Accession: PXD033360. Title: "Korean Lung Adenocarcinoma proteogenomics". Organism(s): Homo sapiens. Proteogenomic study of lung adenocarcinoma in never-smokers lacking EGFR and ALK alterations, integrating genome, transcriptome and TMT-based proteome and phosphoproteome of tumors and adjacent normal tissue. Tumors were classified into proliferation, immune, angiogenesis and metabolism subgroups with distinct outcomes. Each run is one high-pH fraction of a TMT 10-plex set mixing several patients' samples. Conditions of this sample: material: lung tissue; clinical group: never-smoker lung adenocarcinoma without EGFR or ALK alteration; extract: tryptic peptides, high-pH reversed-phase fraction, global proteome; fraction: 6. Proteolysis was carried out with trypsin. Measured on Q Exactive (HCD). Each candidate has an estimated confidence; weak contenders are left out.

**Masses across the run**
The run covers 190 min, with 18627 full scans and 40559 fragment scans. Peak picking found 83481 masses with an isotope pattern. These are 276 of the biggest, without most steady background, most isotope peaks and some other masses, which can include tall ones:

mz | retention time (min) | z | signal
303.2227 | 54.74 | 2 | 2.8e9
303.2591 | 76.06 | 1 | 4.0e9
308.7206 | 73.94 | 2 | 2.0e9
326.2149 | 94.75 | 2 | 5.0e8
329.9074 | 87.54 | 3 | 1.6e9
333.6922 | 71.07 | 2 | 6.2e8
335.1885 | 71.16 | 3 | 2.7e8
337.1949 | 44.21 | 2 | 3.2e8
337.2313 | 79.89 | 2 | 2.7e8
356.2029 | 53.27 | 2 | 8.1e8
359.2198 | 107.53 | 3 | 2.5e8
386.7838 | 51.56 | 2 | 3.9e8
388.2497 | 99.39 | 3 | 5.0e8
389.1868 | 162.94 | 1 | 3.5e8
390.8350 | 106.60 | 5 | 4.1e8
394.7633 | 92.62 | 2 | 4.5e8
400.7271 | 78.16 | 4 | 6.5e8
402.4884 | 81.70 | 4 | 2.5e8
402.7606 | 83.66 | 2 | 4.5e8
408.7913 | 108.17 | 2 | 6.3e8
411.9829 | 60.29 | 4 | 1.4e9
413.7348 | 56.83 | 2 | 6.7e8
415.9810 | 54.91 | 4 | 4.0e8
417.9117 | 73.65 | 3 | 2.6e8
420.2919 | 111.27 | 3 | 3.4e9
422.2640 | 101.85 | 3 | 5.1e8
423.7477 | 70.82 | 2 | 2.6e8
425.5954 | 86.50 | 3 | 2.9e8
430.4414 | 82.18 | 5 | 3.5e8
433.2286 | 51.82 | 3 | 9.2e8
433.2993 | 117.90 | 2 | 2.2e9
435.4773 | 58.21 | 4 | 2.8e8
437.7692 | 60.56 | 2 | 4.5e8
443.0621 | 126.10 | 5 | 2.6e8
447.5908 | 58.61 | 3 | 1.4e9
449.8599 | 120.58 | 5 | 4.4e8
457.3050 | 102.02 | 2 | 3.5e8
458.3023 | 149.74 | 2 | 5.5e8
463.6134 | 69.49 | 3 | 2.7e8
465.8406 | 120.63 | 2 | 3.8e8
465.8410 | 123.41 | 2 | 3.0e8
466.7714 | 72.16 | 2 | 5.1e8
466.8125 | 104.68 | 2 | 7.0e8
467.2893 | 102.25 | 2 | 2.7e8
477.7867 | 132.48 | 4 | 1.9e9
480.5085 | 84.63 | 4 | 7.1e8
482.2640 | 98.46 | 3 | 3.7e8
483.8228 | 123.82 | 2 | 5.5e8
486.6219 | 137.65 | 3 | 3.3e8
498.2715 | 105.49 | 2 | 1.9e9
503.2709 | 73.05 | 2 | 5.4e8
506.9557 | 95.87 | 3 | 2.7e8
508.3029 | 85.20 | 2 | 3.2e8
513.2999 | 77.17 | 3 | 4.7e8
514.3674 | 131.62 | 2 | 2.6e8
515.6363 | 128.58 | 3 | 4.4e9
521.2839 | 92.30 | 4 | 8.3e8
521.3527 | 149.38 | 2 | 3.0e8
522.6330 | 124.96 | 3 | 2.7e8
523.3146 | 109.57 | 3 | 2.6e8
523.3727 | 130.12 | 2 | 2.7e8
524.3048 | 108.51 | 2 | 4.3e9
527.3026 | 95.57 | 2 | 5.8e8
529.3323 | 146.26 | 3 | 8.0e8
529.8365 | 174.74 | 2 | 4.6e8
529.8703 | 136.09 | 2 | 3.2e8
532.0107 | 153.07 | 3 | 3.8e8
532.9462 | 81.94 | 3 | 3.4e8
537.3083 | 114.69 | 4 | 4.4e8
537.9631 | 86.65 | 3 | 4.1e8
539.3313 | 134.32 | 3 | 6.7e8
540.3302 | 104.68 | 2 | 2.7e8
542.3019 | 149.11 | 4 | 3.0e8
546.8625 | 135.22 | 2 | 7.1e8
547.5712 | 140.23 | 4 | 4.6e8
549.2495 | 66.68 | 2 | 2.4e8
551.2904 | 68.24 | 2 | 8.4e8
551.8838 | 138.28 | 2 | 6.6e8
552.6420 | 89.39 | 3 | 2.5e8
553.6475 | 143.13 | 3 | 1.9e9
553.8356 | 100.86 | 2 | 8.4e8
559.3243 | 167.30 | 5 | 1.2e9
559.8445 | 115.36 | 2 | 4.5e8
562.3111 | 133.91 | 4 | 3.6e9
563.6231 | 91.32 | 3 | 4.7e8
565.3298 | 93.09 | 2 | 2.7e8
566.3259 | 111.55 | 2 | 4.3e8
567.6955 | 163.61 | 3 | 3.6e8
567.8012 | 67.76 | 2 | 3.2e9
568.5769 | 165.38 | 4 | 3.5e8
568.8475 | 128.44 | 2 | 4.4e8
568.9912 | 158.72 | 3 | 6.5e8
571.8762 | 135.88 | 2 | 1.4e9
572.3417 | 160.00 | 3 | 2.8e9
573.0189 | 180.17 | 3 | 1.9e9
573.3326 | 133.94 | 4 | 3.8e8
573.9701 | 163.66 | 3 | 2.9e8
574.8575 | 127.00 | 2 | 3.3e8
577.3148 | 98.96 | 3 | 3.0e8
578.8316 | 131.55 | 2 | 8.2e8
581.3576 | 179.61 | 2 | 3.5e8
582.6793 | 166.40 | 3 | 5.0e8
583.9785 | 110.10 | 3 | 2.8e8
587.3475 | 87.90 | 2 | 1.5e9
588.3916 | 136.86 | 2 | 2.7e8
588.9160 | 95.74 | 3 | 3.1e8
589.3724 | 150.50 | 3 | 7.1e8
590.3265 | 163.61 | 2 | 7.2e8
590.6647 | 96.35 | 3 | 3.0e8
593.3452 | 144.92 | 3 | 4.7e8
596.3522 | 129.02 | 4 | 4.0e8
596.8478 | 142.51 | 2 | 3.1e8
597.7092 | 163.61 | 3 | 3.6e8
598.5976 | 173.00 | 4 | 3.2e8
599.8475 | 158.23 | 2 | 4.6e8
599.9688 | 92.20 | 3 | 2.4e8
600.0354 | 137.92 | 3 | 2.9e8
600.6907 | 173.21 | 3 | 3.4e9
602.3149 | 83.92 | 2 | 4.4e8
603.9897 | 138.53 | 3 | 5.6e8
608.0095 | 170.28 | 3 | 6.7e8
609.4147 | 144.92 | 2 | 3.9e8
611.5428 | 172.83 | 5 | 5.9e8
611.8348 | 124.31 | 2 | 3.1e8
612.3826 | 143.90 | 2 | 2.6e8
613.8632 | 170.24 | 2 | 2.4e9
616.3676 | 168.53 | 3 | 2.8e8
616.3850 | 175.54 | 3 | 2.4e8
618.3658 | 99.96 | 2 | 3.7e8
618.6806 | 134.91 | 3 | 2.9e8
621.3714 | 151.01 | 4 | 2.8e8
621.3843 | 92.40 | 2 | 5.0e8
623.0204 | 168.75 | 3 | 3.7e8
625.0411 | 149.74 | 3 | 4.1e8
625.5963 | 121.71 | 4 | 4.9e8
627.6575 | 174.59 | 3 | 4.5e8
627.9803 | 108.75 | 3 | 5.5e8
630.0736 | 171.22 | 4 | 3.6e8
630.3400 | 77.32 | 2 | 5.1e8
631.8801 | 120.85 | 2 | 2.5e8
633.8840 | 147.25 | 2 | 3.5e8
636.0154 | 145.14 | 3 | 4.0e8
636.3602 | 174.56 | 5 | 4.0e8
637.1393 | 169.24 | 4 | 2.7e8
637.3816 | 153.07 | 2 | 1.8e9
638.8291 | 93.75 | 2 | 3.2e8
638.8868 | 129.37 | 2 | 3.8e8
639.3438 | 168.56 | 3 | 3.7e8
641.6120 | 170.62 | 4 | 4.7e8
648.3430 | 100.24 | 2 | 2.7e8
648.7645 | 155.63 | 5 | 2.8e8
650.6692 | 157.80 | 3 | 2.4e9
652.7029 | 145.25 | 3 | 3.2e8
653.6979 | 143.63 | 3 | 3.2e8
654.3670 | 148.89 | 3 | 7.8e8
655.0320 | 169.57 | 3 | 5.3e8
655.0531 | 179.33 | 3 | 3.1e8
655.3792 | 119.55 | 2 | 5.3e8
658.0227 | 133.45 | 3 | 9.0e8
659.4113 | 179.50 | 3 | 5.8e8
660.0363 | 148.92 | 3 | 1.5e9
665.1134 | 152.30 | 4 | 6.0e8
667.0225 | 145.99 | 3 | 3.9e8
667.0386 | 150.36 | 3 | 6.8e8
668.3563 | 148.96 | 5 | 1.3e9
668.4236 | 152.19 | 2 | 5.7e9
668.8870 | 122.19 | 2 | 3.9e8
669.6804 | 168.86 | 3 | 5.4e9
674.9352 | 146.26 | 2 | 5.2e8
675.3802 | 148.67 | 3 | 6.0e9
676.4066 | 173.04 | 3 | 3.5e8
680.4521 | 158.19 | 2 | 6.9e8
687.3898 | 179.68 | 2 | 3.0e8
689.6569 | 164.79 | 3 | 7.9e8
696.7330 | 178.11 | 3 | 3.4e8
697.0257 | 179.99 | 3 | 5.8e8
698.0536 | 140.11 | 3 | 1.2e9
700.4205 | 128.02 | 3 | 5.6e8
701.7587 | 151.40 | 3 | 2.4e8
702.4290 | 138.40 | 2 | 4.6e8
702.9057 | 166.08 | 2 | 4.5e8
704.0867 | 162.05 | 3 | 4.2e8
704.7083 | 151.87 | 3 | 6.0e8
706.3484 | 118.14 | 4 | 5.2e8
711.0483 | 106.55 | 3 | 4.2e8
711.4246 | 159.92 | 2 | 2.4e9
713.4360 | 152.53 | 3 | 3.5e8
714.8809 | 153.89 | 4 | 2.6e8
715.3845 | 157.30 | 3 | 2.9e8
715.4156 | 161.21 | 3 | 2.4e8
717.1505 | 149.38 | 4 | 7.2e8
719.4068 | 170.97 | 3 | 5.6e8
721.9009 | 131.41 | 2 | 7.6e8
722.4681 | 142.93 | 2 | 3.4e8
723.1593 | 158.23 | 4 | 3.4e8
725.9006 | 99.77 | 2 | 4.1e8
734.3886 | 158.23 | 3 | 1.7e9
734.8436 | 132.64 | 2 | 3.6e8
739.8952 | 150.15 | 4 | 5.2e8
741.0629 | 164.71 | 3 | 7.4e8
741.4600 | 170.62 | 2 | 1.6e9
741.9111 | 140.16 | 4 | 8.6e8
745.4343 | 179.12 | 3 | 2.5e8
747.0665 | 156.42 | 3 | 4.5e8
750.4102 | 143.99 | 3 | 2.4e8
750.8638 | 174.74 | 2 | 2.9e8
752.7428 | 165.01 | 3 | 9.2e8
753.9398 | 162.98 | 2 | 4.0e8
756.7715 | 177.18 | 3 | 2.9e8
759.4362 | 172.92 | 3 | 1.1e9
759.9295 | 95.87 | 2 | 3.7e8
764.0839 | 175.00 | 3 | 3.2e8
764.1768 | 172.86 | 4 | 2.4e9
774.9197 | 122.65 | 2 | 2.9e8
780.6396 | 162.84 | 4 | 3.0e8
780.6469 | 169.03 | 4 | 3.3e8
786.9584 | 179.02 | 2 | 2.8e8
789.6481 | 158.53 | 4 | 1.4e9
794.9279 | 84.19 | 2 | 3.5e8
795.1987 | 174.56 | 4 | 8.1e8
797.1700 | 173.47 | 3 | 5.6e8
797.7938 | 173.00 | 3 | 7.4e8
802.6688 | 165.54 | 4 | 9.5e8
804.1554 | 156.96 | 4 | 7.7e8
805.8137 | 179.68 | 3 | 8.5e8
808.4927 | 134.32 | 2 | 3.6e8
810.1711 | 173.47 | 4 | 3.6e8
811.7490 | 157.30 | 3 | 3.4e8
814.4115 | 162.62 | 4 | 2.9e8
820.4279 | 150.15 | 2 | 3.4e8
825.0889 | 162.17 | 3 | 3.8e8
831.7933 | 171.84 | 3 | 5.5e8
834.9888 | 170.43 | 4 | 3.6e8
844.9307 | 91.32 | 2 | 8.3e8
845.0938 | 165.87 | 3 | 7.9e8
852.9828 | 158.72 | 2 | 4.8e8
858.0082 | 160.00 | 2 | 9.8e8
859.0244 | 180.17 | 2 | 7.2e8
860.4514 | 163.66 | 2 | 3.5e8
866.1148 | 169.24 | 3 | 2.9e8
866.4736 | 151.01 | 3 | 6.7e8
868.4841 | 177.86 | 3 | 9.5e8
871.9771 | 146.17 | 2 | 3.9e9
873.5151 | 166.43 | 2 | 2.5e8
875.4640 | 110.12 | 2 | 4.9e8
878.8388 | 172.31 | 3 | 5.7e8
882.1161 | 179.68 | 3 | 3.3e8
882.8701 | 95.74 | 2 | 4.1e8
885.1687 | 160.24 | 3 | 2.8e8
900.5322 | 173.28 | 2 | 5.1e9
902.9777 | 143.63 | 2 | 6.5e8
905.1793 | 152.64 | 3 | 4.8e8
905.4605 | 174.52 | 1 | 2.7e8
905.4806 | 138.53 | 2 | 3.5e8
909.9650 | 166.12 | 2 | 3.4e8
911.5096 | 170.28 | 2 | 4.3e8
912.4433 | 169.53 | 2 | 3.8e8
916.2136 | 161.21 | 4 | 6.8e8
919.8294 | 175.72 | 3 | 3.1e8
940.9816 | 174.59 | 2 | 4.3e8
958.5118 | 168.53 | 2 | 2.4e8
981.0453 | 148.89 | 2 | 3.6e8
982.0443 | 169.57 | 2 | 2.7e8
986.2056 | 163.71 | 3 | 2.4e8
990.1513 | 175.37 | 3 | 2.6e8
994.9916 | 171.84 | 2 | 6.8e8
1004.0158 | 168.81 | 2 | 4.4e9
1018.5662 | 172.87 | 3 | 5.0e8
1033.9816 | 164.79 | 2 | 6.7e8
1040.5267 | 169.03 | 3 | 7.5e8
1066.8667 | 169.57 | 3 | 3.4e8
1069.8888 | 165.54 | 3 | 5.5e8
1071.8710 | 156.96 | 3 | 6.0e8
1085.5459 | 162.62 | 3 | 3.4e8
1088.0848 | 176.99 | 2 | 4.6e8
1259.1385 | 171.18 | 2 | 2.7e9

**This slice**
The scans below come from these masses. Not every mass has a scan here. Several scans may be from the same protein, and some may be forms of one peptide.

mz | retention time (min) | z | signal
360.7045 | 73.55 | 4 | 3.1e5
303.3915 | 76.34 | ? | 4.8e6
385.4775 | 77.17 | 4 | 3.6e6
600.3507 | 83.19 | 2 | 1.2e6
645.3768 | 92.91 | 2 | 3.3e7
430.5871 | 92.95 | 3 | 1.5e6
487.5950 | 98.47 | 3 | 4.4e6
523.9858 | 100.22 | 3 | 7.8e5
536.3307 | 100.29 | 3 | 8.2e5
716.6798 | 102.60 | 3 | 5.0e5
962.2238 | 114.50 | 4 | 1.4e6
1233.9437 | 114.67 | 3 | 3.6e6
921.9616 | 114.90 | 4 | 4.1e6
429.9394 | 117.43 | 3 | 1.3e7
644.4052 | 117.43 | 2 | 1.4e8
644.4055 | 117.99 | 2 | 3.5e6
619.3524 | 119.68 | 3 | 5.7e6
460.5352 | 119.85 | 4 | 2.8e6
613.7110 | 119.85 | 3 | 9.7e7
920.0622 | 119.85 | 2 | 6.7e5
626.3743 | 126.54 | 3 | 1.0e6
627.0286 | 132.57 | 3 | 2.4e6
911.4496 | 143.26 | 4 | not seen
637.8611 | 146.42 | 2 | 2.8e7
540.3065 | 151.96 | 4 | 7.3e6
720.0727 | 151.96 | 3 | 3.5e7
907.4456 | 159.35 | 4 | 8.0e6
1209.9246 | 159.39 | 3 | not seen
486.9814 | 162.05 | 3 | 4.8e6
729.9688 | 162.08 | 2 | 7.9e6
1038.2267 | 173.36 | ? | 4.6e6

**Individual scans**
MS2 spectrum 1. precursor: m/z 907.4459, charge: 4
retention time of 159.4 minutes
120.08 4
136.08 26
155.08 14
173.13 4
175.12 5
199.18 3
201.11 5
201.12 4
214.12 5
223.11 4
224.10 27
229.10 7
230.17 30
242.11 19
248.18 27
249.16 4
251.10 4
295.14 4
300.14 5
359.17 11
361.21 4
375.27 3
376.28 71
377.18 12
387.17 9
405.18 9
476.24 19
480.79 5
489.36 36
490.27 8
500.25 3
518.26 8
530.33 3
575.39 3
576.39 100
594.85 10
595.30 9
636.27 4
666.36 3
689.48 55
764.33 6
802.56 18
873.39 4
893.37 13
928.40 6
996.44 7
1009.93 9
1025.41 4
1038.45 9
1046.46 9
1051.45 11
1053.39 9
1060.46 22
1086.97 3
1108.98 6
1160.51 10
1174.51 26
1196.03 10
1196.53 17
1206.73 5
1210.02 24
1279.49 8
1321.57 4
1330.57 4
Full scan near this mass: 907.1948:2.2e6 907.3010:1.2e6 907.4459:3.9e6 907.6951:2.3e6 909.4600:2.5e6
Fragment assignments: 376.28: y1, 489.36: y2, 576.39: y3, 689.48: y4, 802.56: y5, 1206.73: y9, 361.21: b1, 476.24: b2, 636.27: b3, 764.33: b4, 893.37: b5, 1053.39: b6, 1279.49: b8, 928.40: b13 2+, 1009.93: b14 2+, 1060.46: b15 2+, 1108.98: b16 2+, 1174.51: b17 2+, 1210.02: b18 2+, 1330.57: b21 2+, 1051.45: b15-H2O 2+, 1321.57: b21-H2O 2+, 1025.41: a6, 155.08: internal PG, 173.13: internal VT-CO, 201.11: internal PM-CO, 201.12: internal VT, 223.11: internal SY-CO, 224.10: internal PGS-H2O, 229.10: internal PM, 242.11: internal PGS, 251.10: internal SY, 300.14: internal PMA, 405.18: internal PGSY, 518.26: internal PGSYL, 136.08: immonium Y, 230.17: intact tag
Top candidate: [TMT6plex]-MDC[Carbamidomethyl]QEC[Carbamidomethyl]PEGYRVTYTPMAPGSYLISIK[TMT6plex] as its M+2 isotope
ID confidence: high, 99%

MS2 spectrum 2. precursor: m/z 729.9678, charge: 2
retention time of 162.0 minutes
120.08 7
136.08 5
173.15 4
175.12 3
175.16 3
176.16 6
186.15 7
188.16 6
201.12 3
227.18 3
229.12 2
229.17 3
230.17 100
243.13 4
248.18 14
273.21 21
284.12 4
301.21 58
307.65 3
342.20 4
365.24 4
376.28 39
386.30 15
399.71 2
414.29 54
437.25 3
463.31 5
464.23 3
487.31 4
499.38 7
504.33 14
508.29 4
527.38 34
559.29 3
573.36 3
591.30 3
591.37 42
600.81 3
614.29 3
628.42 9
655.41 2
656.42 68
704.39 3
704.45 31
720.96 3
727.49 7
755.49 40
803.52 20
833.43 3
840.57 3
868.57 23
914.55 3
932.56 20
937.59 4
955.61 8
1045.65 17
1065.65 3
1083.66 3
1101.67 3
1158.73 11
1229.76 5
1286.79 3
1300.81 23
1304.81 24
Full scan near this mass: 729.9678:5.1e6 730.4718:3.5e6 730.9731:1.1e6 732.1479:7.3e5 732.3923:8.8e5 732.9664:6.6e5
Fragment assignments: 376.28: y1, 504.33: y2, 591.37: y3, 704.45: y4, 803.52: y5, 932.56: y6, 1045.65: y7, 1158.73: y8, 301.21: b1, 414.29: b2, 527.38: b3, 656.42: b4, 755.49: b5, 868.57: b6, 955.61: b7, 1083.66: b8, 487.31: y2-NH3, 573.36: y3-H2O, 914.55: y6-H2O, 937.59: b7-H2O, 1065.65: b8-H2O, 273.21: a1, 386.30: a2, 499.38: a3, 628.42: a4, 727.49: a5, 840.57: a6, 720.96: precursor-H2O 2+, 201.12: internal LS, 227.18: internal LL, 229.12: internal EV, 243.13: internal LE, 342.20: internal LEV, 230.17: intact tag
Top candidate: [TMT6plex]-ALLEVLSQK[TMT6plex]
ID confidence: high, 99%

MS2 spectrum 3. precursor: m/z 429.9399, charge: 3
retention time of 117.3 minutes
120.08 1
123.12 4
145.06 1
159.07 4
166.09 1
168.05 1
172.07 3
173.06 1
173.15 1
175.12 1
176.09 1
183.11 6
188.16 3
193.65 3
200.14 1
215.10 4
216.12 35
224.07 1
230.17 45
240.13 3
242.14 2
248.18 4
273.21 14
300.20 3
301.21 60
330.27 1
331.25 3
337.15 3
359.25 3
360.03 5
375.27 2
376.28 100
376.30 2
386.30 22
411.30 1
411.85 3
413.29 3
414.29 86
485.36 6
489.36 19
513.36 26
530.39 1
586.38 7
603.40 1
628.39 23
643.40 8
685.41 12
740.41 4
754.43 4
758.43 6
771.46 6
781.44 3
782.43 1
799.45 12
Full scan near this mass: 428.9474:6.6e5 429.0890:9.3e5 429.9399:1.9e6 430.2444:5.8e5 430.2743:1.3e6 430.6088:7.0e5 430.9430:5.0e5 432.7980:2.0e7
Fragment assignments: 376.28: y1, 489.36: y2, 603.40: y3, 301.21: b1, 414.29: b2, 513.36: b3, 628.39: b4, 685.41: b5, 799.45: b6, 359.25: y1-NH3, 586.38: y3-NH3, 643.40: y4-NH3, 758.43: y5-NH3, 781.44: b6-H2O, 782.43: b6-NH3, 273.21: a1, 386.30: a2, 485.36: a3, 771.46: a6, 145.06: internal DG-CO, 172.07: internal GN, 173.06: internal DG, 215.10: internal VD, 230.17: intact tag
Top candidate: [TMT6plex]-AIVDGNLK[TMT6plex]
ID confidence: high, 99%

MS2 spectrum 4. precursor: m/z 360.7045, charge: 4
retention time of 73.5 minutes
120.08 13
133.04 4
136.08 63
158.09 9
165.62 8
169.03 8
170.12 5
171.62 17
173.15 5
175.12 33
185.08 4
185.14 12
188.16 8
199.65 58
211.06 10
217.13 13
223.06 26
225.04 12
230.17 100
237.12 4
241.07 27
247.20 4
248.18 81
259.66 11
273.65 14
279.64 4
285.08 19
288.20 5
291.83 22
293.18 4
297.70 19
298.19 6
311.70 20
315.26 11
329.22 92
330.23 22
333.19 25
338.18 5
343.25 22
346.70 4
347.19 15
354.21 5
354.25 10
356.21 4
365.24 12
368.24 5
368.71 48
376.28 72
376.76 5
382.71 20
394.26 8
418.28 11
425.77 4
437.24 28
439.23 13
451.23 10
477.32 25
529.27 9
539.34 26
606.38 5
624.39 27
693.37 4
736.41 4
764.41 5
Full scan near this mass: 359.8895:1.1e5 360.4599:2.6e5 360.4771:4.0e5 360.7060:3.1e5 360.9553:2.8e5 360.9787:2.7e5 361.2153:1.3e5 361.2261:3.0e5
Fragment assignments: 376.28: y1, 539.34: y2, 273.65: b2 2+, 693.37: b3, 347.19: b3 2+, 764.41: b4, 382.71: b4 2+, 451.23: b5 2+, 529.27: b2-NH3, 338.18: b3-H2O 2+, 736.41: a4, 120.08: immonium F, 133.04: immonium C(cam), 136.08: immonium Y, 230.17: intact tag
Top candidate: [TMT6plex]-RC[Carbamidomethyl]FAHYK[TMT6plex]
ID confidence: high, 98%

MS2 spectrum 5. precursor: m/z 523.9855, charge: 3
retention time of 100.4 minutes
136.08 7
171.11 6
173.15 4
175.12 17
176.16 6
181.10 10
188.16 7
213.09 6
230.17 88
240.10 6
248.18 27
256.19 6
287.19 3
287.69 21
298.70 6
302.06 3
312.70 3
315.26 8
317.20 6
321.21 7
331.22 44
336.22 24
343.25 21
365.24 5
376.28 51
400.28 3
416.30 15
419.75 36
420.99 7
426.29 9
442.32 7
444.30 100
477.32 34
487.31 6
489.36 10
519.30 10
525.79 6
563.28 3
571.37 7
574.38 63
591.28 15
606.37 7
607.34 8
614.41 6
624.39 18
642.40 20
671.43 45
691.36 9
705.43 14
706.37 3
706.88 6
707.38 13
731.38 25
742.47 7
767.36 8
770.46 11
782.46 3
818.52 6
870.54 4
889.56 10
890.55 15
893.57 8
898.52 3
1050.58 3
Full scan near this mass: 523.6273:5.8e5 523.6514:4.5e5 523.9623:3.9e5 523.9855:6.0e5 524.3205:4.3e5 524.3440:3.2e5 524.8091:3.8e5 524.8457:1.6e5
Fragment assignments: 376.28: y1, 477.32: y2, 574.38: y3, 287.69: y3 2+, 671.43: y4, 336.22: y4 2+, 331.22: b1, 444.30: b2, 642.40: b4, 770.46: b5, 898.52: b6, 782.46: y5-NH3, 426.29: b2-H2O, 624.39: b4-H2O, 416.30: a2, 614.41: a4, 742.47: a5, 230.17: intact tag
Top candidate: [TMT6plex]-TIPTQQPPTK[TMT6plex] as its M+1 isotope
ID confidence: high, 99%

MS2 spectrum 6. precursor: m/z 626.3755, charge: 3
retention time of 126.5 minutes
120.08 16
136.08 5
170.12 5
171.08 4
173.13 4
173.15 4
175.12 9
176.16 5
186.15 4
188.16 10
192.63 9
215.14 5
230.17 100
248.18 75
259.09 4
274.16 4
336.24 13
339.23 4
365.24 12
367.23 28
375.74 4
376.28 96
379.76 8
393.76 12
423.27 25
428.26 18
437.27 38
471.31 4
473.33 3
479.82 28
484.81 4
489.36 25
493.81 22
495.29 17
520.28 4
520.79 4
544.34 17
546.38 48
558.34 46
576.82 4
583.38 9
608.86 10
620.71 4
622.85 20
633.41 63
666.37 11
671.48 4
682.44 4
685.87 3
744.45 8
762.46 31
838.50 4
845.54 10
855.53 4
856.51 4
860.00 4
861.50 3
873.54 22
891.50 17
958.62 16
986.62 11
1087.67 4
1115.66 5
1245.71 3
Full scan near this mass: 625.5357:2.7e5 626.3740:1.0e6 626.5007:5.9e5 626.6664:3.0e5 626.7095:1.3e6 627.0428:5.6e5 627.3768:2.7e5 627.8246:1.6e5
Fragment assignments: 376.28: y1, 489.36: y2, 546.38: y3, 633.41: y4, 762.46: y5, 891.50: y6, 393.76: b5 2+, 873.54: b6, 437.27: b6 2+, 986.62: b7, 493.81: b7 2+, 1115.66: b8, 558.34: b8 2+, 622.85: b9 2+, 666.37: b10 2+, 744.45: y5-H2O, 583.38: b3-NH3, 682.44: b4-NH3, 855.53: b6-H2O, 856.51: b6-NH3, 428.26: b6-H2O 2+, 484.81: b7-H2O 2+, 685.87: b11-H2O 2+, 845.54: a6, 1087.67: a8, 620.71: precursor-NH3 3+, 215.14: internal LT, 259.09: internal Q[Deamidated]E, 230.17: intact tag
Top candidate: [TMT6plex]-RLTVSSLQ[Deamidated]ESGLK[TMT6plex]
ID confidence: high, 99%

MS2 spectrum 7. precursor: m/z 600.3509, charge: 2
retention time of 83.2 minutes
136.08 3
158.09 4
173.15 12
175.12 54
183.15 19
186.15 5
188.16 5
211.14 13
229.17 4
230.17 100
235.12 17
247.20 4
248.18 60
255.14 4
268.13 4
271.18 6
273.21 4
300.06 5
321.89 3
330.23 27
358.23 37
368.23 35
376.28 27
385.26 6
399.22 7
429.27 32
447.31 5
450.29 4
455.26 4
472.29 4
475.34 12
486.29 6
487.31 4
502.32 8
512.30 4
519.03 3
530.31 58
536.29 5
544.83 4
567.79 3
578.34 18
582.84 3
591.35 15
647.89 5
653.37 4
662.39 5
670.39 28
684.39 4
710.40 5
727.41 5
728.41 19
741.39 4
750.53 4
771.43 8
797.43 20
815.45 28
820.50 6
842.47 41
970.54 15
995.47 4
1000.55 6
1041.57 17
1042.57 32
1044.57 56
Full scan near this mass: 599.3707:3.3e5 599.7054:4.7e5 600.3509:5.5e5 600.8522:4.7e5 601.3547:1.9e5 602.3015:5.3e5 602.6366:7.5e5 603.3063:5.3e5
Fragment assignments: 175.12: y1, 385.26: y3, 472.29: y4, 670.39: y6, 842.47: y8, 358.23: b1, 429.27: b2, 530.31: b3, 728.41: b5, 815.45: b6, 158.09: y1-NH3, 271.18: y2-NH3, 368.23: y3-NH3, 455.26: y4-NH3, 653.37: y6-NH3, 512.30: b3-H2O, 710.40: b5-H2O, 797.43: b6-H2O, 330.23: a1, 502.32: a3, 591.35: precursor-H2O 2+, 183.15: internal PI-CO, 211.14: internal PI, 399.22: internal TSPI, 230.17: intact tag
Top candidate: [TMT6plex]-QATPTSPIR
ID confidence: high, 99%

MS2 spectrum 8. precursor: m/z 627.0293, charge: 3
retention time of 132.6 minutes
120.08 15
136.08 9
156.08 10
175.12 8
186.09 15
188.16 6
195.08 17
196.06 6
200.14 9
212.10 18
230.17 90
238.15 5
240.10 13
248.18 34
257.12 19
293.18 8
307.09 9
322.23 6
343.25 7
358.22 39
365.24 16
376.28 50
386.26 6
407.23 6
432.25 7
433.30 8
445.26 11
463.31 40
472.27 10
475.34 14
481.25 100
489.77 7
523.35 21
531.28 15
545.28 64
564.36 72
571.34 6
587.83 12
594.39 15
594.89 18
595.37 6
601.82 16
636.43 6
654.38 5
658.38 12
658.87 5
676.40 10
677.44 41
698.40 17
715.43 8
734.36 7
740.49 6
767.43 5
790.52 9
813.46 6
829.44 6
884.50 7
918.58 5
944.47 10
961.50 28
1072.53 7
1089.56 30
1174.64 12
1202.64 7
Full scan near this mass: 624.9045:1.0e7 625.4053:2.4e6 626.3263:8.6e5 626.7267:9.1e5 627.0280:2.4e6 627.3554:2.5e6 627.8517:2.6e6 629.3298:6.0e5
Fragment assignments: 376.28: y1, 463.31: y2, 564.36: y3, 677.44: y4, 790.52: y5, 918.58: y6, 343.25: b1, 715.43: b4, 358.22: b4 2+, 961.50: b6, 481.25: b6 2+, 1089.56: b7, 545.28: b7 2+, 1202.64: b8, 601.82: b8 2+, 698.40: b4-NH3, 829.44: b5-NH3, 944.47: b6-NH3, 1072.53: b7-NH3, 1174.64: a8, 230.17: intact tag
Top candidate: [TMT6plex]-IRTDMDQIITSK[TMT6plex]
ID confidence: high, 99%

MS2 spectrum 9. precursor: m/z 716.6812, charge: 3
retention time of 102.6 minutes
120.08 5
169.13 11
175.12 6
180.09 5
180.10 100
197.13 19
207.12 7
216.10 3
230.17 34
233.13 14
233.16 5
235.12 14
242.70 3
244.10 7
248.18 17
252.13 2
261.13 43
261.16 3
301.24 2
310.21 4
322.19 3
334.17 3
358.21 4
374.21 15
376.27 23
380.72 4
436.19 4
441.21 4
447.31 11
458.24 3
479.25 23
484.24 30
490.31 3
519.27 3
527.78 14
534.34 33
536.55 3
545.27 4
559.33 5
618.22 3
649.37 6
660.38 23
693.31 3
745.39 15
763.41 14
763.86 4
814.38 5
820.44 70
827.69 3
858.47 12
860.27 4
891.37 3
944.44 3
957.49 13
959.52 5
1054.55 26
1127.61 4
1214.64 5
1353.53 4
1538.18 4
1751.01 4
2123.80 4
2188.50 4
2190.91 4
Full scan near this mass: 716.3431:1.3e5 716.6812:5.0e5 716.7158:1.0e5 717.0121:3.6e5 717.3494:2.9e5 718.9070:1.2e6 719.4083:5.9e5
Fragment assignments: 376.27: y1, 447.31: y2, 534.34: y3, 649.37: y4, 763.41: y5, 820.44: y6, 957.49: y7, 479.25: y7 2+, 1054.55: y8, 527.78: y8 2+, 763.86: y12 2+, 814.38: y13 2+, 261.13: b2, 374.21: b3, 693.31: b12 2+, 197.13: b2-CH4SO, 310.21: b3-CH4SO, 233.13: a2, 207.12: internal PH-CO, 216.10: internal TN, 233.16: internal LF-CO, 235.12: internal PH, 261.16: internal LF, 120.08: immonium F, 230.17: intact tag
Top candidate: IM[Oxidation]LFTNEDNPHGNDSAK[TMT6plex]
ID confidence: high, 99%

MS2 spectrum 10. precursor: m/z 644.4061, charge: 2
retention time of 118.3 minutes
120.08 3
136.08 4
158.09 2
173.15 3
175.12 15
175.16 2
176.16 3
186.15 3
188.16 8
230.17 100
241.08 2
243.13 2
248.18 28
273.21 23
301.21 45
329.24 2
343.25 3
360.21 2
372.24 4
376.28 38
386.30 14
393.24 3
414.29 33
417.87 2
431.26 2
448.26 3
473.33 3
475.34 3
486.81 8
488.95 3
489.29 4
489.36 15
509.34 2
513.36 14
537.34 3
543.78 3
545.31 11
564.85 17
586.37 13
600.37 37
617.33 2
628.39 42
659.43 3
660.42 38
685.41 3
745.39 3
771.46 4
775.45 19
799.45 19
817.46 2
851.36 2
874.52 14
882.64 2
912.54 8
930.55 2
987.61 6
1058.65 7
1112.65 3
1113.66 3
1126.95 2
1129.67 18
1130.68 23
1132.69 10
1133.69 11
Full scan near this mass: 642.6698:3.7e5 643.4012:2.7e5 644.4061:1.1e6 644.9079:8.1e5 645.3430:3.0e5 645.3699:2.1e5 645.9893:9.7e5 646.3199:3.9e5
The same neutral mass as scan 3, in a different charge state. Shared peaks include scan 3's b1, b2, b3, b4, b5, b6, y1 and y2.
Fragment assignments: 376.28: y1, 489.36: y2, 660.42: y4, 775.45: y5, 874.52: y6, 987.61: y7, 301.21: b1, 414.29: b2, 513.36: b3, 628.39: b4, 685.41: b5, 799.45: b6, 912.54: b7, 586.37: y3-NH3, 273.21: a1, 386.30: a2, 771.46: a6, 230.17: intact tag
Top candidate: [TMT6plex]-AIVDGNLK[TMT6plex]
ID confidence: high, 99%

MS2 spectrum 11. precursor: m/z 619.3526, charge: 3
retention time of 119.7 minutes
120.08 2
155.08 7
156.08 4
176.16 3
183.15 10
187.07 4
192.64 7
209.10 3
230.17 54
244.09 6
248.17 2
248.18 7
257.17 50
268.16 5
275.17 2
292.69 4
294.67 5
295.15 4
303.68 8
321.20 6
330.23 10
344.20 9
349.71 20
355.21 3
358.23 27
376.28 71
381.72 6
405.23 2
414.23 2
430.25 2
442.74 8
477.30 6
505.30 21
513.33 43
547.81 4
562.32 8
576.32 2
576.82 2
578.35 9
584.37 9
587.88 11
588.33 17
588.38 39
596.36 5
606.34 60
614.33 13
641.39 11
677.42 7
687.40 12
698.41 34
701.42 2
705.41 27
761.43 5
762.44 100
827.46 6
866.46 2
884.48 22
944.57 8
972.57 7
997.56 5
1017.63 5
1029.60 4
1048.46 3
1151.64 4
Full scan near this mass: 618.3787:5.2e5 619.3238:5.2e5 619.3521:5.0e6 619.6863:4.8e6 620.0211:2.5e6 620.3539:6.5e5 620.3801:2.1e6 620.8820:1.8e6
Fragment assignments: 376.28: y1, 513.33: y2, 257.17: y2 2+, 584.37: y3, 292.69: y3 2+, 641.39: y4, 321.20: y4 2+, 698.41: y5, 349.71: y5 2+, 827.46: y6, 414.23: y6 2+, 884.48: y7, 442.74: y7 2+, 997.56: y8, 547.81: y9 2+, 1151.64: y10, 576.32: y10 2+, 358.23: b1, 505.30: b2, 606.34: b3, 705.41: b4, 762.44: b5, 972.57: b7, 1029.60: b8, 405.23: y6-H2O 2+, 866.46: y7-H2O, 588.33: b3-H2O, 687.40: b4-H2O, 330.23: a1, 477.30: a2, 578.35: a3, 677.42: a4, 944.57: a7, 155.08: internal GP, 187.07: internal GE, 209.10: internal AH, 244.09: internal GEG, 268.16: internal GPL, 120.08: immonium F, 230.17: intact tag, 576.82: y10 2+ isotope
Top candidate: [TMT6plex]-QFTVGPLGEGGAHK[TMT6plex]
ID confidence: high, 99%

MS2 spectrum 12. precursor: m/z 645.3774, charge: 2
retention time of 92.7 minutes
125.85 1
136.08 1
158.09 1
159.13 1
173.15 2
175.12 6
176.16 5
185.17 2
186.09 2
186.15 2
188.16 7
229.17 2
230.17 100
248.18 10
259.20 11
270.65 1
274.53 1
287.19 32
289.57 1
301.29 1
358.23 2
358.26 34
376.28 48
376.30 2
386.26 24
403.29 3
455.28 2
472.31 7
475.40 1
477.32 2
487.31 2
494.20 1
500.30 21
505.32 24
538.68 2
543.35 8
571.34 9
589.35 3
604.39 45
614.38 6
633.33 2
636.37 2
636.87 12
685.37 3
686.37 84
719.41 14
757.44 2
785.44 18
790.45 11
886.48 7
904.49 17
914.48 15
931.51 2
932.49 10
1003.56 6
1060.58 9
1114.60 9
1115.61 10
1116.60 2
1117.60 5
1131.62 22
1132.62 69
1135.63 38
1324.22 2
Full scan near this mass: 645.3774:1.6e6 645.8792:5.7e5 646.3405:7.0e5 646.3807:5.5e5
Fragment assignments: 376.28: y1, 505.32: y2, 604.39: y3, 719.41: y4, 790.45: y5, 904.49: y6, 1003.56: y7, 287.19: b1, 386.26: b2, 500.30: b3, 571.34: b4, 686.37: b5, 785.44: b6, 914.48: b7, 487.31: y2-H2O, 886.48: y6-H2O, 259.20: a1, 358.26: a2, 472.31: a3, 543.35: a4, 757.44: a6, 636.37: precursor-H2O 2+, 636.87: precursor-NH3 2+, 158.09: internal NA-CO, 186.09: internal NA, 230.17: intact tag
Top candidate: [TMT6plex]-GVNADVEK[TMT6plex]
ID confidence: high, 99%

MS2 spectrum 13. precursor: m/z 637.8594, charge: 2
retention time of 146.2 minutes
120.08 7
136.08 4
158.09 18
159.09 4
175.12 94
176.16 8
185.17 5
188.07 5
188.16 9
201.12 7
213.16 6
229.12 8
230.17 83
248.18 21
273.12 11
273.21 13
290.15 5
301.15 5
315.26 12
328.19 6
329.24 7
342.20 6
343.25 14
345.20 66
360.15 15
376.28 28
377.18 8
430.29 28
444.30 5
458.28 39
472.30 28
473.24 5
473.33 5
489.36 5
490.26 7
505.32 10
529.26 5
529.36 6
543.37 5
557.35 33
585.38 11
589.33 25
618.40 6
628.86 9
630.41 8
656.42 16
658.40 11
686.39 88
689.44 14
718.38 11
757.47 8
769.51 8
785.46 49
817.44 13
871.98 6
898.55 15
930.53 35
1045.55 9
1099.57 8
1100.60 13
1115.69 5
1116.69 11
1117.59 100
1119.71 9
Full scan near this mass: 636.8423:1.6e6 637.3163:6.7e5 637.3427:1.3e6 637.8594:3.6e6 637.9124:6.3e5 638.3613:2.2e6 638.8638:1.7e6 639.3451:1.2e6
Fragment assignments: 175.12: y1, 290.15: y2, 377.18: y3, 490.26: y4, 589.33: y5, 718.38: y6, 817.44: y7, 930.53: y8, 345.20: b1, 458.28: b2, 557.35: b3, 686.39: b4, 785.46: b5, 898.55: b6, 1100.60: b8, 158.09: y1-NH3, 273.12: y2-NH3, 360.15: y3-NH3, 473.24: y4-NH3, 430.29: a2, 529.36: a3, 658.40: a4, 757.47: a5, 628.86: precursor-H2O 2+, 185.17: internal IV-CO, 201.12: internal LS, 213.16: internal IV, 229.12: internal VE, 328.19: internal VEV, 342.20: internal IVE, 230.17: intact tag
Top candidate: [TMT6plex]-DIVEVLSDR
ID confidence: high, 99%

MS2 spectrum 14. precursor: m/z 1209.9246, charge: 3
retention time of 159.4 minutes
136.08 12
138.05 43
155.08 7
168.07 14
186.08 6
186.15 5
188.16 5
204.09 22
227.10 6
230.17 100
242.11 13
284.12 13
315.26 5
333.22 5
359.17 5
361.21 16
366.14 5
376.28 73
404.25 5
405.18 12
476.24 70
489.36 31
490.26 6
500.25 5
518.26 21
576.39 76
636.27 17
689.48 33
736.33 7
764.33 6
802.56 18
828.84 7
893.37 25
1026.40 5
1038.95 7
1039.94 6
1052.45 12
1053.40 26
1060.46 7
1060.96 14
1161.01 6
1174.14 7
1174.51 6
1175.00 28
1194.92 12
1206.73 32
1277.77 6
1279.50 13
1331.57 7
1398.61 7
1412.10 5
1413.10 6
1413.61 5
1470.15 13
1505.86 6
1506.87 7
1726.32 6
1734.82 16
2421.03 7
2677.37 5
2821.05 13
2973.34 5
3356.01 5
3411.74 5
Fragment assignments: 376.28: y1, 489.36: y2, 576.39: y3, 689.48: y4, 802.56: y5, 1206.73: y9, 1277.77: y10, 1505.86: y12, 361.21: b1, 476.24: b2, 636.27: b3, 764.33: b4, 893.37: b5, 1053.40: b6, 1279.50: b8, 1060.46: b15 2+, 1174.51: b17 2+, 1412.10: b22 2+, 333.22: a1, 736.33: a4, 155.08: internal PG, 227.10: internal PE, 242.11: internal PGS, 284.12: internal PEG, 405.18: internal PGSY, 518.26: internal PGSYL, 136.08: immonium Y, 230.17: intact tag, 1060.96: b15 2+ isotope, 1175.00: b17 2+ isotope, 1506.87: y12 isotope
Top candidate: [TMT6plex]-MDC[Carbamidomethyl]QEC[Carbamidomethyl]PEGYRVTYTPMAPGSYLISIK[TMT6plex] as its M+3 isotope
ID confidence: high, 99%

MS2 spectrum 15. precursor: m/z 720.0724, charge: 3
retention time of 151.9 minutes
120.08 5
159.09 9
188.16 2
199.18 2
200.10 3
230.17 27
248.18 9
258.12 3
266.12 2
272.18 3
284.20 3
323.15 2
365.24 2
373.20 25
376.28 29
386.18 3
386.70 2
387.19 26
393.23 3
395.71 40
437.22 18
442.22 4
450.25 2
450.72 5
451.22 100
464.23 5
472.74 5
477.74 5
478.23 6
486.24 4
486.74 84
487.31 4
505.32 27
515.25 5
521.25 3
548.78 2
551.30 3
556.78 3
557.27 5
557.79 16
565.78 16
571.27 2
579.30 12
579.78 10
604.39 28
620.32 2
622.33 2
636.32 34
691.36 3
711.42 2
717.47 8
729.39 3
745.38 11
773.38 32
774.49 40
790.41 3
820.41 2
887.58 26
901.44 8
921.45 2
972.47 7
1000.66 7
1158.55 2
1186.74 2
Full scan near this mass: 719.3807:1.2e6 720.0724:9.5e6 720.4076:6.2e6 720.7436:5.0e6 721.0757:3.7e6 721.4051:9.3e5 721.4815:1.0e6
Fragment assignments: 376.28: y1, 505.32: y2, 604.39: y3, 717.47: y4, 774.49: y5, 887.58: y6, 1000.66: y7, 1186.74: y8, 393.23: b1, 450.25: b2, 579.30: b3, 636.32: b4, 773.38: b5, 387.19: b5 2+, 901.44: b6, 451.22: b6 2+, 972.47: b7, 486.74: b7 2+, 1158.55: b8, 579.78: b8 2+, 487.31: y2-H2O, 442.22: b6-H2O 2+, 477.74: b7-H2O 2+, 478.23: b7-NH3 2+, 571.27: b8-NH3 2+, 365.24: a1, 551.30: a3, 745.38: a5, 200.10: internal QA, 258.12: internal AW, 266.12: internal HQ, 284.20: internal IIG, 323.15: internal GHQ, 386.18: internal QAW, 159.09: immonium W, 230.17: intact tag
Top candidate: [TMT6plex]-YGEGHQAWIIGIVEK[TMT6plex]
ID confidence: high, 99%

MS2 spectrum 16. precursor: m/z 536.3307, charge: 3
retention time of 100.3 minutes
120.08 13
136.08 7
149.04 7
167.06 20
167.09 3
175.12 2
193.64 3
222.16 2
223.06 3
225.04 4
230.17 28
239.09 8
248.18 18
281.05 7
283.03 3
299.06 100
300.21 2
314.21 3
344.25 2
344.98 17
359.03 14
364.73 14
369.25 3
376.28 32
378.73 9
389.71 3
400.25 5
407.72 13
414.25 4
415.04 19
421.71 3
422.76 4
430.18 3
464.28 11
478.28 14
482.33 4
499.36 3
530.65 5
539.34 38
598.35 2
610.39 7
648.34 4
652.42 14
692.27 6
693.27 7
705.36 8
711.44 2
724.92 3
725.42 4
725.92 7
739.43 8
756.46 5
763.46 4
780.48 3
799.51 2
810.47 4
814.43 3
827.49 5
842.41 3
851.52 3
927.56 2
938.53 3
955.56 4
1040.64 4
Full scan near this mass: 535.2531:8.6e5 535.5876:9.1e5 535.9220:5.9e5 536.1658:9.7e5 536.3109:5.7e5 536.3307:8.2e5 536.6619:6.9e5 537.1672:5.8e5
Fragment assignments: 376.28: y1, 539.34: y2, 652.42: y3, 780.48: y4, 851.52: y5, 193.64: b1 2+, 499.36: b2, 314.21: b3 2+, 756.46: b4, 378.73: b4 2+, 827.49: b5, 414.25: b5 2+, 955.56: b6, 478.28: b6 2+, 763.46: y4-NH3, 482.33: b2-NH3, 610.39: b3-NH3, 739.43: b4-NH3, 810.47: b5-NH3, 938.53: b6-NH3, 530.65: precursor-NH3 3+, 136.08: immonium Y, 230.17: intact tag
Top candidate: [TMT6plex]-RLQEAQLYK[TMT6plex]
ID confidence: fairly high, 90%

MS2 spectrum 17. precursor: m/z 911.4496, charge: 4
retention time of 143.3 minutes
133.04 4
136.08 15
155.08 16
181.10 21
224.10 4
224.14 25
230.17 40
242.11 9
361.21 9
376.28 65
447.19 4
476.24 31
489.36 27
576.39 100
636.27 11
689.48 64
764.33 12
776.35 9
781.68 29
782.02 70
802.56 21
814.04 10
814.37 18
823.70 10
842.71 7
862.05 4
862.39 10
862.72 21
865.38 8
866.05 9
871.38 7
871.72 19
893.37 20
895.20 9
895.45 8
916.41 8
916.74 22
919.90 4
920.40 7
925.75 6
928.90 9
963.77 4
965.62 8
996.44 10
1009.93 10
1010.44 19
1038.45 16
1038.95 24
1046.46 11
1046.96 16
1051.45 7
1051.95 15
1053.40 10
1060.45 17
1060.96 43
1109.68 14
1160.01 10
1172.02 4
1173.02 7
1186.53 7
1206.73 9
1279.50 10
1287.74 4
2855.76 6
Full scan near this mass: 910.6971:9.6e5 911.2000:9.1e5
Fragment assignments: 376.28: y1, 489.36: y2, 576.39: y3, 689.48: y4, 802.56: y5, 965.62: y6, 1109.68: y8, 1206.73: y9, 361.21: b1, 476.24: b2, 636.27: b3, 764.33: b4, 893.37: b5, 1053.40: b6, 1279.50: b8, 1009.93: b14 2+, 1060.45: b15 2+, 919.90: b13-NH3 2+, 1051.45: b15-H2O 2+, 1051.95: b15-NH3 2+, 865.38: a5, 155.08: internal PG, 224.10: internal PGS-H2O, 242.11: internal PGS, 447.19: internal PEGY, 133.04: immonium C(cam), 136.08: immonium Y, 230.17: intact tag, 920.40: b13-NH3 2+ isotope, 1010.44: b14 2+ isotope, 1060.96: b15 2+ isotope
Top candidate: [TMT6plex]-MDC[Carbamidomethyl]QEC[Carbamidomethyl]PEGYRVTYTPM[Oxidation]APGSYLISIK[TMT6plex] as its M+2 isotope
ID confidence: medium, 80%
Could also be: [TMT6plex]-MDC[Carbamidomethyl]QEC[Carbamidomethyl]PEGYRVTYTP[Oxidation]MAPGSYLISIK[TMT6plex] as its M+2 isotope (very low, 10%); [TMT6plex]-MDC[Carbamidomethyl]QEC[Carbamidomethyl]PEGYRVTYTPMAP[Oxidation]GSYLISIK[TMT6plex] as its M+2 isotope (very low, 5%)
The peaks do not settle the modification site.

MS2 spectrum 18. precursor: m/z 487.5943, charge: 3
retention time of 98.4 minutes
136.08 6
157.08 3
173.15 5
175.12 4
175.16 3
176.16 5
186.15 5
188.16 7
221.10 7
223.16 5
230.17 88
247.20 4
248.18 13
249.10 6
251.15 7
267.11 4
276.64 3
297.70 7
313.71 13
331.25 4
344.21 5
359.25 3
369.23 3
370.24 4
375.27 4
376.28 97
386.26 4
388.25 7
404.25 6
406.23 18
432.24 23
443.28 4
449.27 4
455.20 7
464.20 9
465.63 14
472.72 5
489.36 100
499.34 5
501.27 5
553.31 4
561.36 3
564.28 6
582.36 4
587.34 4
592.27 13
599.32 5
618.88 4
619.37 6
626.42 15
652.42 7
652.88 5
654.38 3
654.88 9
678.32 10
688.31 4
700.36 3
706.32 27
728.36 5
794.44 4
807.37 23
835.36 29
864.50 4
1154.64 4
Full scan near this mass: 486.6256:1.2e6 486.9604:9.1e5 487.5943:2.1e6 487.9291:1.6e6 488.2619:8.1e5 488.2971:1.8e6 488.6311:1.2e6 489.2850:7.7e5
Fragment assignments: 376.28: y1, 489.36: y2, 626.42: y3, 313.71: y3 2+, 432.24: b1, 592.27: b2, 706.32: b3, 835.36: b4, 359.25: y1-NH3, 369.23: y4-H2O 2+, 688.31: b3-H2O, 404.25: a1, 564.28: a2, 678.32: a3, 807.37: a4, 223.16: internal HL-CO, 249.10: internal EH-H2O, 251.15: internal HL, 267.11: internal EH, 230.17: intact tag
Top candidate: [TMT6plex]-W[Oxidation]C[Carbamidomethyl]NEHLK[TMT6plex]
ID confidence: fairly high, 90%

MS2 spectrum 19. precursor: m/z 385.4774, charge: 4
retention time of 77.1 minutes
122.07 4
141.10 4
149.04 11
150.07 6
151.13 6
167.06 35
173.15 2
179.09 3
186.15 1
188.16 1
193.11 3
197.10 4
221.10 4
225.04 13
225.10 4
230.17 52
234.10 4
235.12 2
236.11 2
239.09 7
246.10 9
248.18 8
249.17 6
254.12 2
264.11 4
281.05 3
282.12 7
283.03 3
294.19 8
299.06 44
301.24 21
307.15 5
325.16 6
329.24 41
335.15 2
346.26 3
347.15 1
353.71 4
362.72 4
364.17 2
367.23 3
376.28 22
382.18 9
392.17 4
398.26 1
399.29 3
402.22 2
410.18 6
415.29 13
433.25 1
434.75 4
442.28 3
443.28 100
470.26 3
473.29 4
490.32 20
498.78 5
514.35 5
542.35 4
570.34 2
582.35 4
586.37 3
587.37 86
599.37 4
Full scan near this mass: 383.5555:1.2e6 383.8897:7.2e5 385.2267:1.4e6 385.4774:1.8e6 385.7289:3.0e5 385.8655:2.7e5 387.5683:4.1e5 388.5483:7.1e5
Fragment assignments: 376.28: y1, 490.32: y2, 587.37: y3, 294.19: y3 2+, 362.72: y4 2+, 434.75: y6 2+, 470.26: y7 2+, 498.78: y8 2+, 329.24: b1, 443.28: b2, 542.35: b3, 599.37: b4, 473.29: y2-NH3, 570.34: y3-NH3, 582.35: b4-NH3, 301.24: a1, 415.29: a2, 514.35: a3, 197.10: internal SH-CO, 225.10: internal SH, 235.12: internal HP, 264.11: internal GSH-H2O, 282.12: internal GSH, 230.17: intact tag
Top candidate: [TMT6plex]-VNVGAGSHPNK[TMT6plex] as its M+1 isotope
ID confidence: high, 99%

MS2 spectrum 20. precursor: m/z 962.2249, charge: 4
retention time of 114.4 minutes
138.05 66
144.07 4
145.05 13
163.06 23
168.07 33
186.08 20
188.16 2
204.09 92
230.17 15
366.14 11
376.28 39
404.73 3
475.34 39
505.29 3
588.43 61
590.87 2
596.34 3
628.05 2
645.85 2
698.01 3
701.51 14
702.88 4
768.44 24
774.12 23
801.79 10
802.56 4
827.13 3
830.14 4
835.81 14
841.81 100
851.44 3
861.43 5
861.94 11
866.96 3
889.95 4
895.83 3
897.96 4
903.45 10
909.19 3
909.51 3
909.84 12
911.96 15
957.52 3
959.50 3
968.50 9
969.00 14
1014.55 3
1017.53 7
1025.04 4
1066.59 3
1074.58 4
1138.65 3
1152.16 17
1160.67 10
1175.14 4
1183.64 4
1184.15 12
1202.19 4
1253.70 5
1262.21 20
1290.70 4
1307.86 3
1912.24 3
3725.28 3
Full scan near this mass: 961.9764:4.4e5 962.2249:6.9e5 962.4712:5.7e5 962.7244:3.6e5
Fragment assignments: 376.28: y1, 475.34: y2, 588.43: y3, 701.51: y4, 802.56: y5, 404.73: b5 2+, 1290.70: b10, 645.85: b10 2+, 702.88: b11 2+, 866.96: b14 2+, 138.05: oxonium HexNAc fragment, 144.07: oxonium HexNAc fragment, 168.07: oxonium HexNAc-2H2O, 186.08: oxonium HexNAc-H2O, 204.09: oxonium HexNAc, 366.14: oxonium HexHexNAc, 774.12: Y0 3+, 841.81: Y1 3+, 909.51: Y2 3+, 1017.53: Y4 3+, 1160.67: Y0 2+, 1262.21: Y1 2+, 230.17: intact tag
Top candidate: [TMT6plex]-YTGTRPSNLANNTILVK[TMT6plex] with an N-glycan of about 1525 Da, composition not settled, taking the precursor as the M+1 isotope peak
ID confidence: fairly high, 90%

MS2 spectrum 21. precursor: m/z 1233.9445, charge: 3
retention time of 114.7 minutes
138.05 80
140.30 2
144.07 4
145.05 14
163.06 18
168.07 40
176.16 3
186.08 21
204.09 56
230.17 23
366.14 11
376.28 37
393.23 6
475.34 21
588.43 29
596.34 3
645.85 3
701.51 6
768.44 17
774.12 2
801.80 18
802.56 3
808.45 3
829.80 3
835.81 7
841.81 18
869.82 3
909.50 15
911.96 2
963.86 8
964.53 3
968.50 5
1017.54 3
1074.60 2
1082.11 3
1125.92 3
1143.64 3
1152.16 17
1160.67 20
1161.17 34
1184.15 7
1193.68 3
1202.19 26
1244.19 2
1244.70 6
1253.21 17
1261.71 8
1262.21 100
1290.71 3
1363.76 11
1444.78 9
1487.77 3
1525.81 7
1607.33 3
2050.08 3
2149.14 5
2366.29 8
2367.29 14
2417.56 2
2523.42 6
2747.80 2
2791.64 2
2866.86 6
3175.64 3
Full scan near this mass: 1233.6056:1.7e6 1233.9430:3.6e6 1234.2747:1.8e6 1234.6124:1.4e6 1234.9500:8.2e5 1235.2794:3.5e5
Fragment assignments: 376.28: y1, 475.34: y2, 588.43: y3, 701.51: y4, 802.56: y5, 393.23: b1, 808.45: b5, 1290.71: b10, 645.85: b10 2+, 138.05: oxonium HexNAc fragment, 144.07: oxonium HexNAc fragment, 168.07: oxonium HexNAc-2H2O, 186.08: oxonium HexNAc-H2O, 204.09: oxonium HexNAc, 366.14: oxonium HexHexNAc, 774.12: Y0 3+, 841.81: Y1 3+, 909.50: Y2 3+, 1017.54: Y4 3+, 1160.67: Y0 2+, 1262.21: Y1 2+, 1363.76: Y2 2+, 1444.78: Y3 2+, 1525.81: Y4 2+, 2523.42: Y1, 230.17: intact tag, 1161.17: Y0 2+ isotope
Top candidate: [TMT6plex]-YTGTRPSNLAN[Glycan:HexNAc2Hex6]NTILVK[TMT6plex] as its M+1 isotope
ID confidence: fairly high, 90%

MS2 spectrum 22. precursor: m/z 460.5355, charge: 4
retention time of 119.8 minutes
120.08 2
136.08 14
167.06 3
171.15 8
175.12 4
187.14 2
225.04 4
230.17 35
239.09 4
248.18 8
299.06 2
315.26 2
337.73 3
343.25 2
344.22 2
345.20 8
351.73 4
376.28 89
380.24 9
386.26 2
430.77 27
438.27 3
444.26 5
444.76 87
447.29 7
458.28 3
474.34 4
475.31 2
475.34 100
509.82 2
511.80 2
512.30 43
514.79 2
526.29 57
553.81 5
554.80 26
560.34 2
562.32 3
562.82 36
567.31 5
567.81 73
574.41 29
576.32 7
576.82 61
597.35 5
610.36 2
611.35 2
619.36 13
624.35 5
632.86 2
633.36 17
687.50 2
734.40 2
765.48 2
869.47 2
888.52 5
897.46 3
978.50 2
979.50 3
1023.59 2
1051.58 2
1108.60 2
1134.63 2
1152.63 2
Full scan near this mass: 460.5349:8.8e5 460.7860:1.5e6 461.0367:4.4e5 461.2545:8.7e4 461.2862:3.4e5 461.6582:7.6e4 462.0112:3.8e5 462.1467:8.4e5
Fragment assignments: 376.28: y1, 475.34: y2, 574.41: y3, 687.50: y4, 345.20: b1, 351.73: b2 2+, 380.24: b3 2+, 888.52: b4, 444.76: b4 2+, 1051.58: b5, 526.29: b5 2+, 1152.63: b6, 576.82: b6 2+, 633.36: b7 2+, 386.26: y5-NH3 2+, 560.34: y8-H2O 2+, 1134.63: b6-H2O, 567.81: b6-H2O 2+, 624.35: b7-H2O 2+, 1023.59: a5, 136.08: immonium Y, 230.17: intact tag
Top candidate: [TMT6plex]-DK[TMT6plex]GEYTLVVK[TMT6plex]
ID confidence: high, 99%

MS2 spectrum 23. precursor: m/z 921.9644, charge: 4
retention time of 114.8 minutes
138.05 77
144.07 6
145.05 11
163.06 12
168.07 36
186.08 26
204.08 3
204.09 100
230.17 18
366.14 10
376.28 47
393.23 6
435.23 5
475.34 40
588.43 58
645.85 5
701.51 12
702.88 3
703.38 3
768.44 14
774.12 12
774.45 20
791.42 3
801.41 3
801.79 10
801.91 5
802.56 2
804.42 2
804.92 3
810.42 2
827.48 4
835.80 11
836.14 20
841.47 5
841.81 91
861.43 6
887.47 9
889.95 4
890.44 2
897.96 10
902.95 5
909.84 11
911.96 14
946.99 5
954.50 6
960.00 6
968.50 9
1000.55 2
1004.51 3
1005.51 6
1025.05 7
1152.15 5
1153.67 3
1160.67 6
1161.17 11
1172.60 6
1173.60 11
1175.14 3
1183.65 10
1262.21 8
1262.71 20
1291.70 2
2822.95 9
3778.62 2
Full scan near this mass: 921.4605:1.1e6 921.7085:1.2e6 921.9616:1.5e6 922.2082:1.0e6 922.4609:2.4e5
Fragment assignments: 376.28: y1, 475.34: y2, 588.43: y3, 701.51: y4, 802.56: y5, 393.23: b1, 645.85: b10 2+, 810.42: b13 2+, 791.42: b5-NH3, 801.41: b13-H2O 2+, 801.91: b13-NH3 2+, 138.05: oxonium HexNAc fragment, 144.07: oxonium HexNAc fragment, 168.07: oxonium HexNAc-2H2O, 186.08: oxonium HexNAc-H2O, 204.09: oxonium HexNAc, 366.14: oxonium HexHexNAc, 774.12: Y0 3+, 841.81: Y1 3+, 1160.67: Y0 2+, 1262.21: Y1 2+, 230.17: intact tag, 774.45: Y0 3+ isotope, 1161.17: Y0 2+ isotope, 1262.71: Y1 2+ isotope
Top candidate: [TMT6plex]-YTGTRPSNLANNTILVK[TMT6plex] with an N-glycan of about 1362 Da, composition not settled, taking the precursor as the M+2 isotope peak
ID confidence: fairly high, 90%

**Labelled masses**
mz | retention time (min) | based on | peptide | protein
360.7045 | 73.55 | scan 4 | [TMT6plex]-RC[Carbamidomethyl]FAHYK[TMT6plex] | DNAJC3
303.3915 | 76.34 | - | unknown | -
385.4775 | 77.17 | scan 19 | [TMT6plex]-VNVGAGSHPNK[TMT6plex] as its M+1 isotope | FLNA
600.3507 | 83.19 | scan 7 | [TMT6plex]-QATPTSPIR | FLNA
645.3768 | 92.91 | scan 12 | [TMT6plex]-GVNADVEK[TMT6plex] | DNAJC3
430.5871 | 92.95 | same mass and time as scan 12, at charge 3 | [TMT6plex]-GVNADVEK[TMT6plex] | DNAJC3
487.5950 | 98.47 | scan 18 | [TMT6plex]-W[Oxidation]C[Carbamidomethyl]NEHLK[TMT6plex] | FLNA (or a close relative)
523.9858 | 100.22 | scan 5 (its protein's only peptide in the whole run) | [TMT6plex]-TIPTQQPPTK[TMT6plex] as its M+1 isotope | SH3D19 (rests on one peptide)
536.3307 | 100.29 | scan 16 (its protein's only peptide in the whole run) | [TMT6plex]-RLQEAQLYK[TMT6plex] | TTC9C (rests on one peptide)
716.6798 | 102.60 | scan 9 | IM[Oxidation]LFTNEDNPHGNDSAK[TMT6plex] | XRCC6
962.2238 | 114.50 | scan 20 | [TMT6plex]-YTGTRPSNLANNTILVK[TMT6plex] with an N-glycan of about 1525 Da, composition not settled, taking the precursor as the M+1 isotope peak | UGT1A6 (or a close relative)
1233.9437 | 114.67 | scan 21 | [TMT6plex]-YTGTRPSNLAN[Glycan:HexNAc2Hex6]NTILVK[TMT6plex] as its M+1 isotope | UGT1A6 (or a close relative)
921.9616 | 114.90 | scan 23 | [TMT6plex]-YTGTRPSNLANNTILVK[TMT6plex], glycosylated (about 1362 Da of glycan, composition uncertain), taking the precursor as the M+2 isotope peak | UGT1A6 (or a close relative)
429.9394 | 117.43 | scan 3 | [TMT6plex]-AIVDGNLK[TMT6plex] | FLNA (or a close relative)
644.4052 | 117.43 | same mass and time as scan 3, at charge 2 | [TMT6plex]-AIVDGNLK[TMT6plex] | FLNA (or a close relative)
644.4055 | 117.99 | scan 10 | [TMT6plex]-AIVDGNLK[TMT6plex] | FLNA (or a close relative)
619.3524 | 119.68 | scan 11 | [TMT6plex]-QFTVGPLGEGGAHK[TMT6plex] | FLNA (or a close relative)
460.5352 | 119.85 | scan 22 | [TMT6plex]-DK[TMT6plex]GEYTLVVK[TMT6plex] | FLNA
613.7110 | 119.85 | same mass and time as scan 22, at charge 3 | [TMT6plex]-DK[TMT6plex]GEYTLVVK[TMT6plex] | FLNA
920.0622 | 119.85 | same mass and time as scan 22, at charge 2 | [TMT6plex]-DK[TMT6plex]GEYTLVVK[TMT6plex] | FLNA
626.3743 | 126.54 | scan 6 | [TMT6plex]-RLTVSSLQ[Deamidated]ESGLK[TMT6plex] | FLNA
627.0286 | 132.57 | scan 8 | [TMT6plex]-IRTDMDQIITSK[TMT6plex] | NIBAN2
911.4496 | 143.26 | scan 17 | [TMT6plex]-MDC[Carbamidomethyl]QEC[Carbamidomethyl]PEGYRVTYTPM[Oxidation]APGSYLISIK[TMT6plex] as its M+2 isotope (site uncertain) | FLNA
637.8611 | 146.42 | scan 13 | [TMT6plex]-DIVEVLSDR | UGT1A6
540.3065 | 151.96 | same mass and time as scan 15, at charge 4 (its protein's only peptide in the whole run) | [TMT6plex]-YGEGHQAWIIGIVEK[TMT6plex] | SEPHS1 (rests on one peptide)
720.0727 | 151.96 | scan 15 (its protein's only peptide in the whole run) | [TMT6plex]-YGEGHQAWIIGIVEK[TMT6plex] | SEPHS1 (rests on one peptide)
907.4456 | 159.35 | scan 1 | [TMT6plex]-MDC[Carbamidomethyl]QEC[Carbamidomethyl]PEGYRVTYTPMAPGSYLISIK[TMT6plex] as its M+2 isotope | FLNA
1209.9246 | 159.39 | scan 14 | [TMT6plex]-MDC[Carbamidomethyl]QEC[Carbamidomethyl]PEGYRVTYTPMAPGSYLISIK[TMT6plex] as its M+3 isotope | FLNA
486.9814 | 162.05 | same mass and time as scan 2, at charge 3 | [TMT6plex]-ALLEVLSQK[TMT6plex] | FLNA (or a close relative)
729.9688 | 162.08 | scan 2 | [TMT6plex]-ALLEVLSQK[TMT6plex] | FLNA (or a close relative)
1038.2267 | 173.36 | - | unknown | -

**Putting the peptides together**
- Scans 1, 2, 3, 6, 7, 10, 11, 14, 17, 18, 19 and 22: 9 peptides of Filamin-A (FLNA, P21333). These scans cover residues 52-58, 79-87, 128-135, 761-771, 855-863, 2227-2240, 2334-2346, 2474-2500 and 2622-2631 of its 2647 residues. 4 of the peptides could also come from a close relative.
- Scans 4 and 12: 2 peptides of DnaJ homolog subfamily C member 3 (DNAJC3, Q13217). These scans cover residues 32-39 and 257-263 of its 504 residues.
- Scans 13, 20, 21 and 23: 2 peptides of UDP-glucuronosyltransferase 1A6 (UGT1A6, P19224). These scans cover residues 44-52 and 336-352 of its 532 residues. 1 of the peptides could also come from a close relative.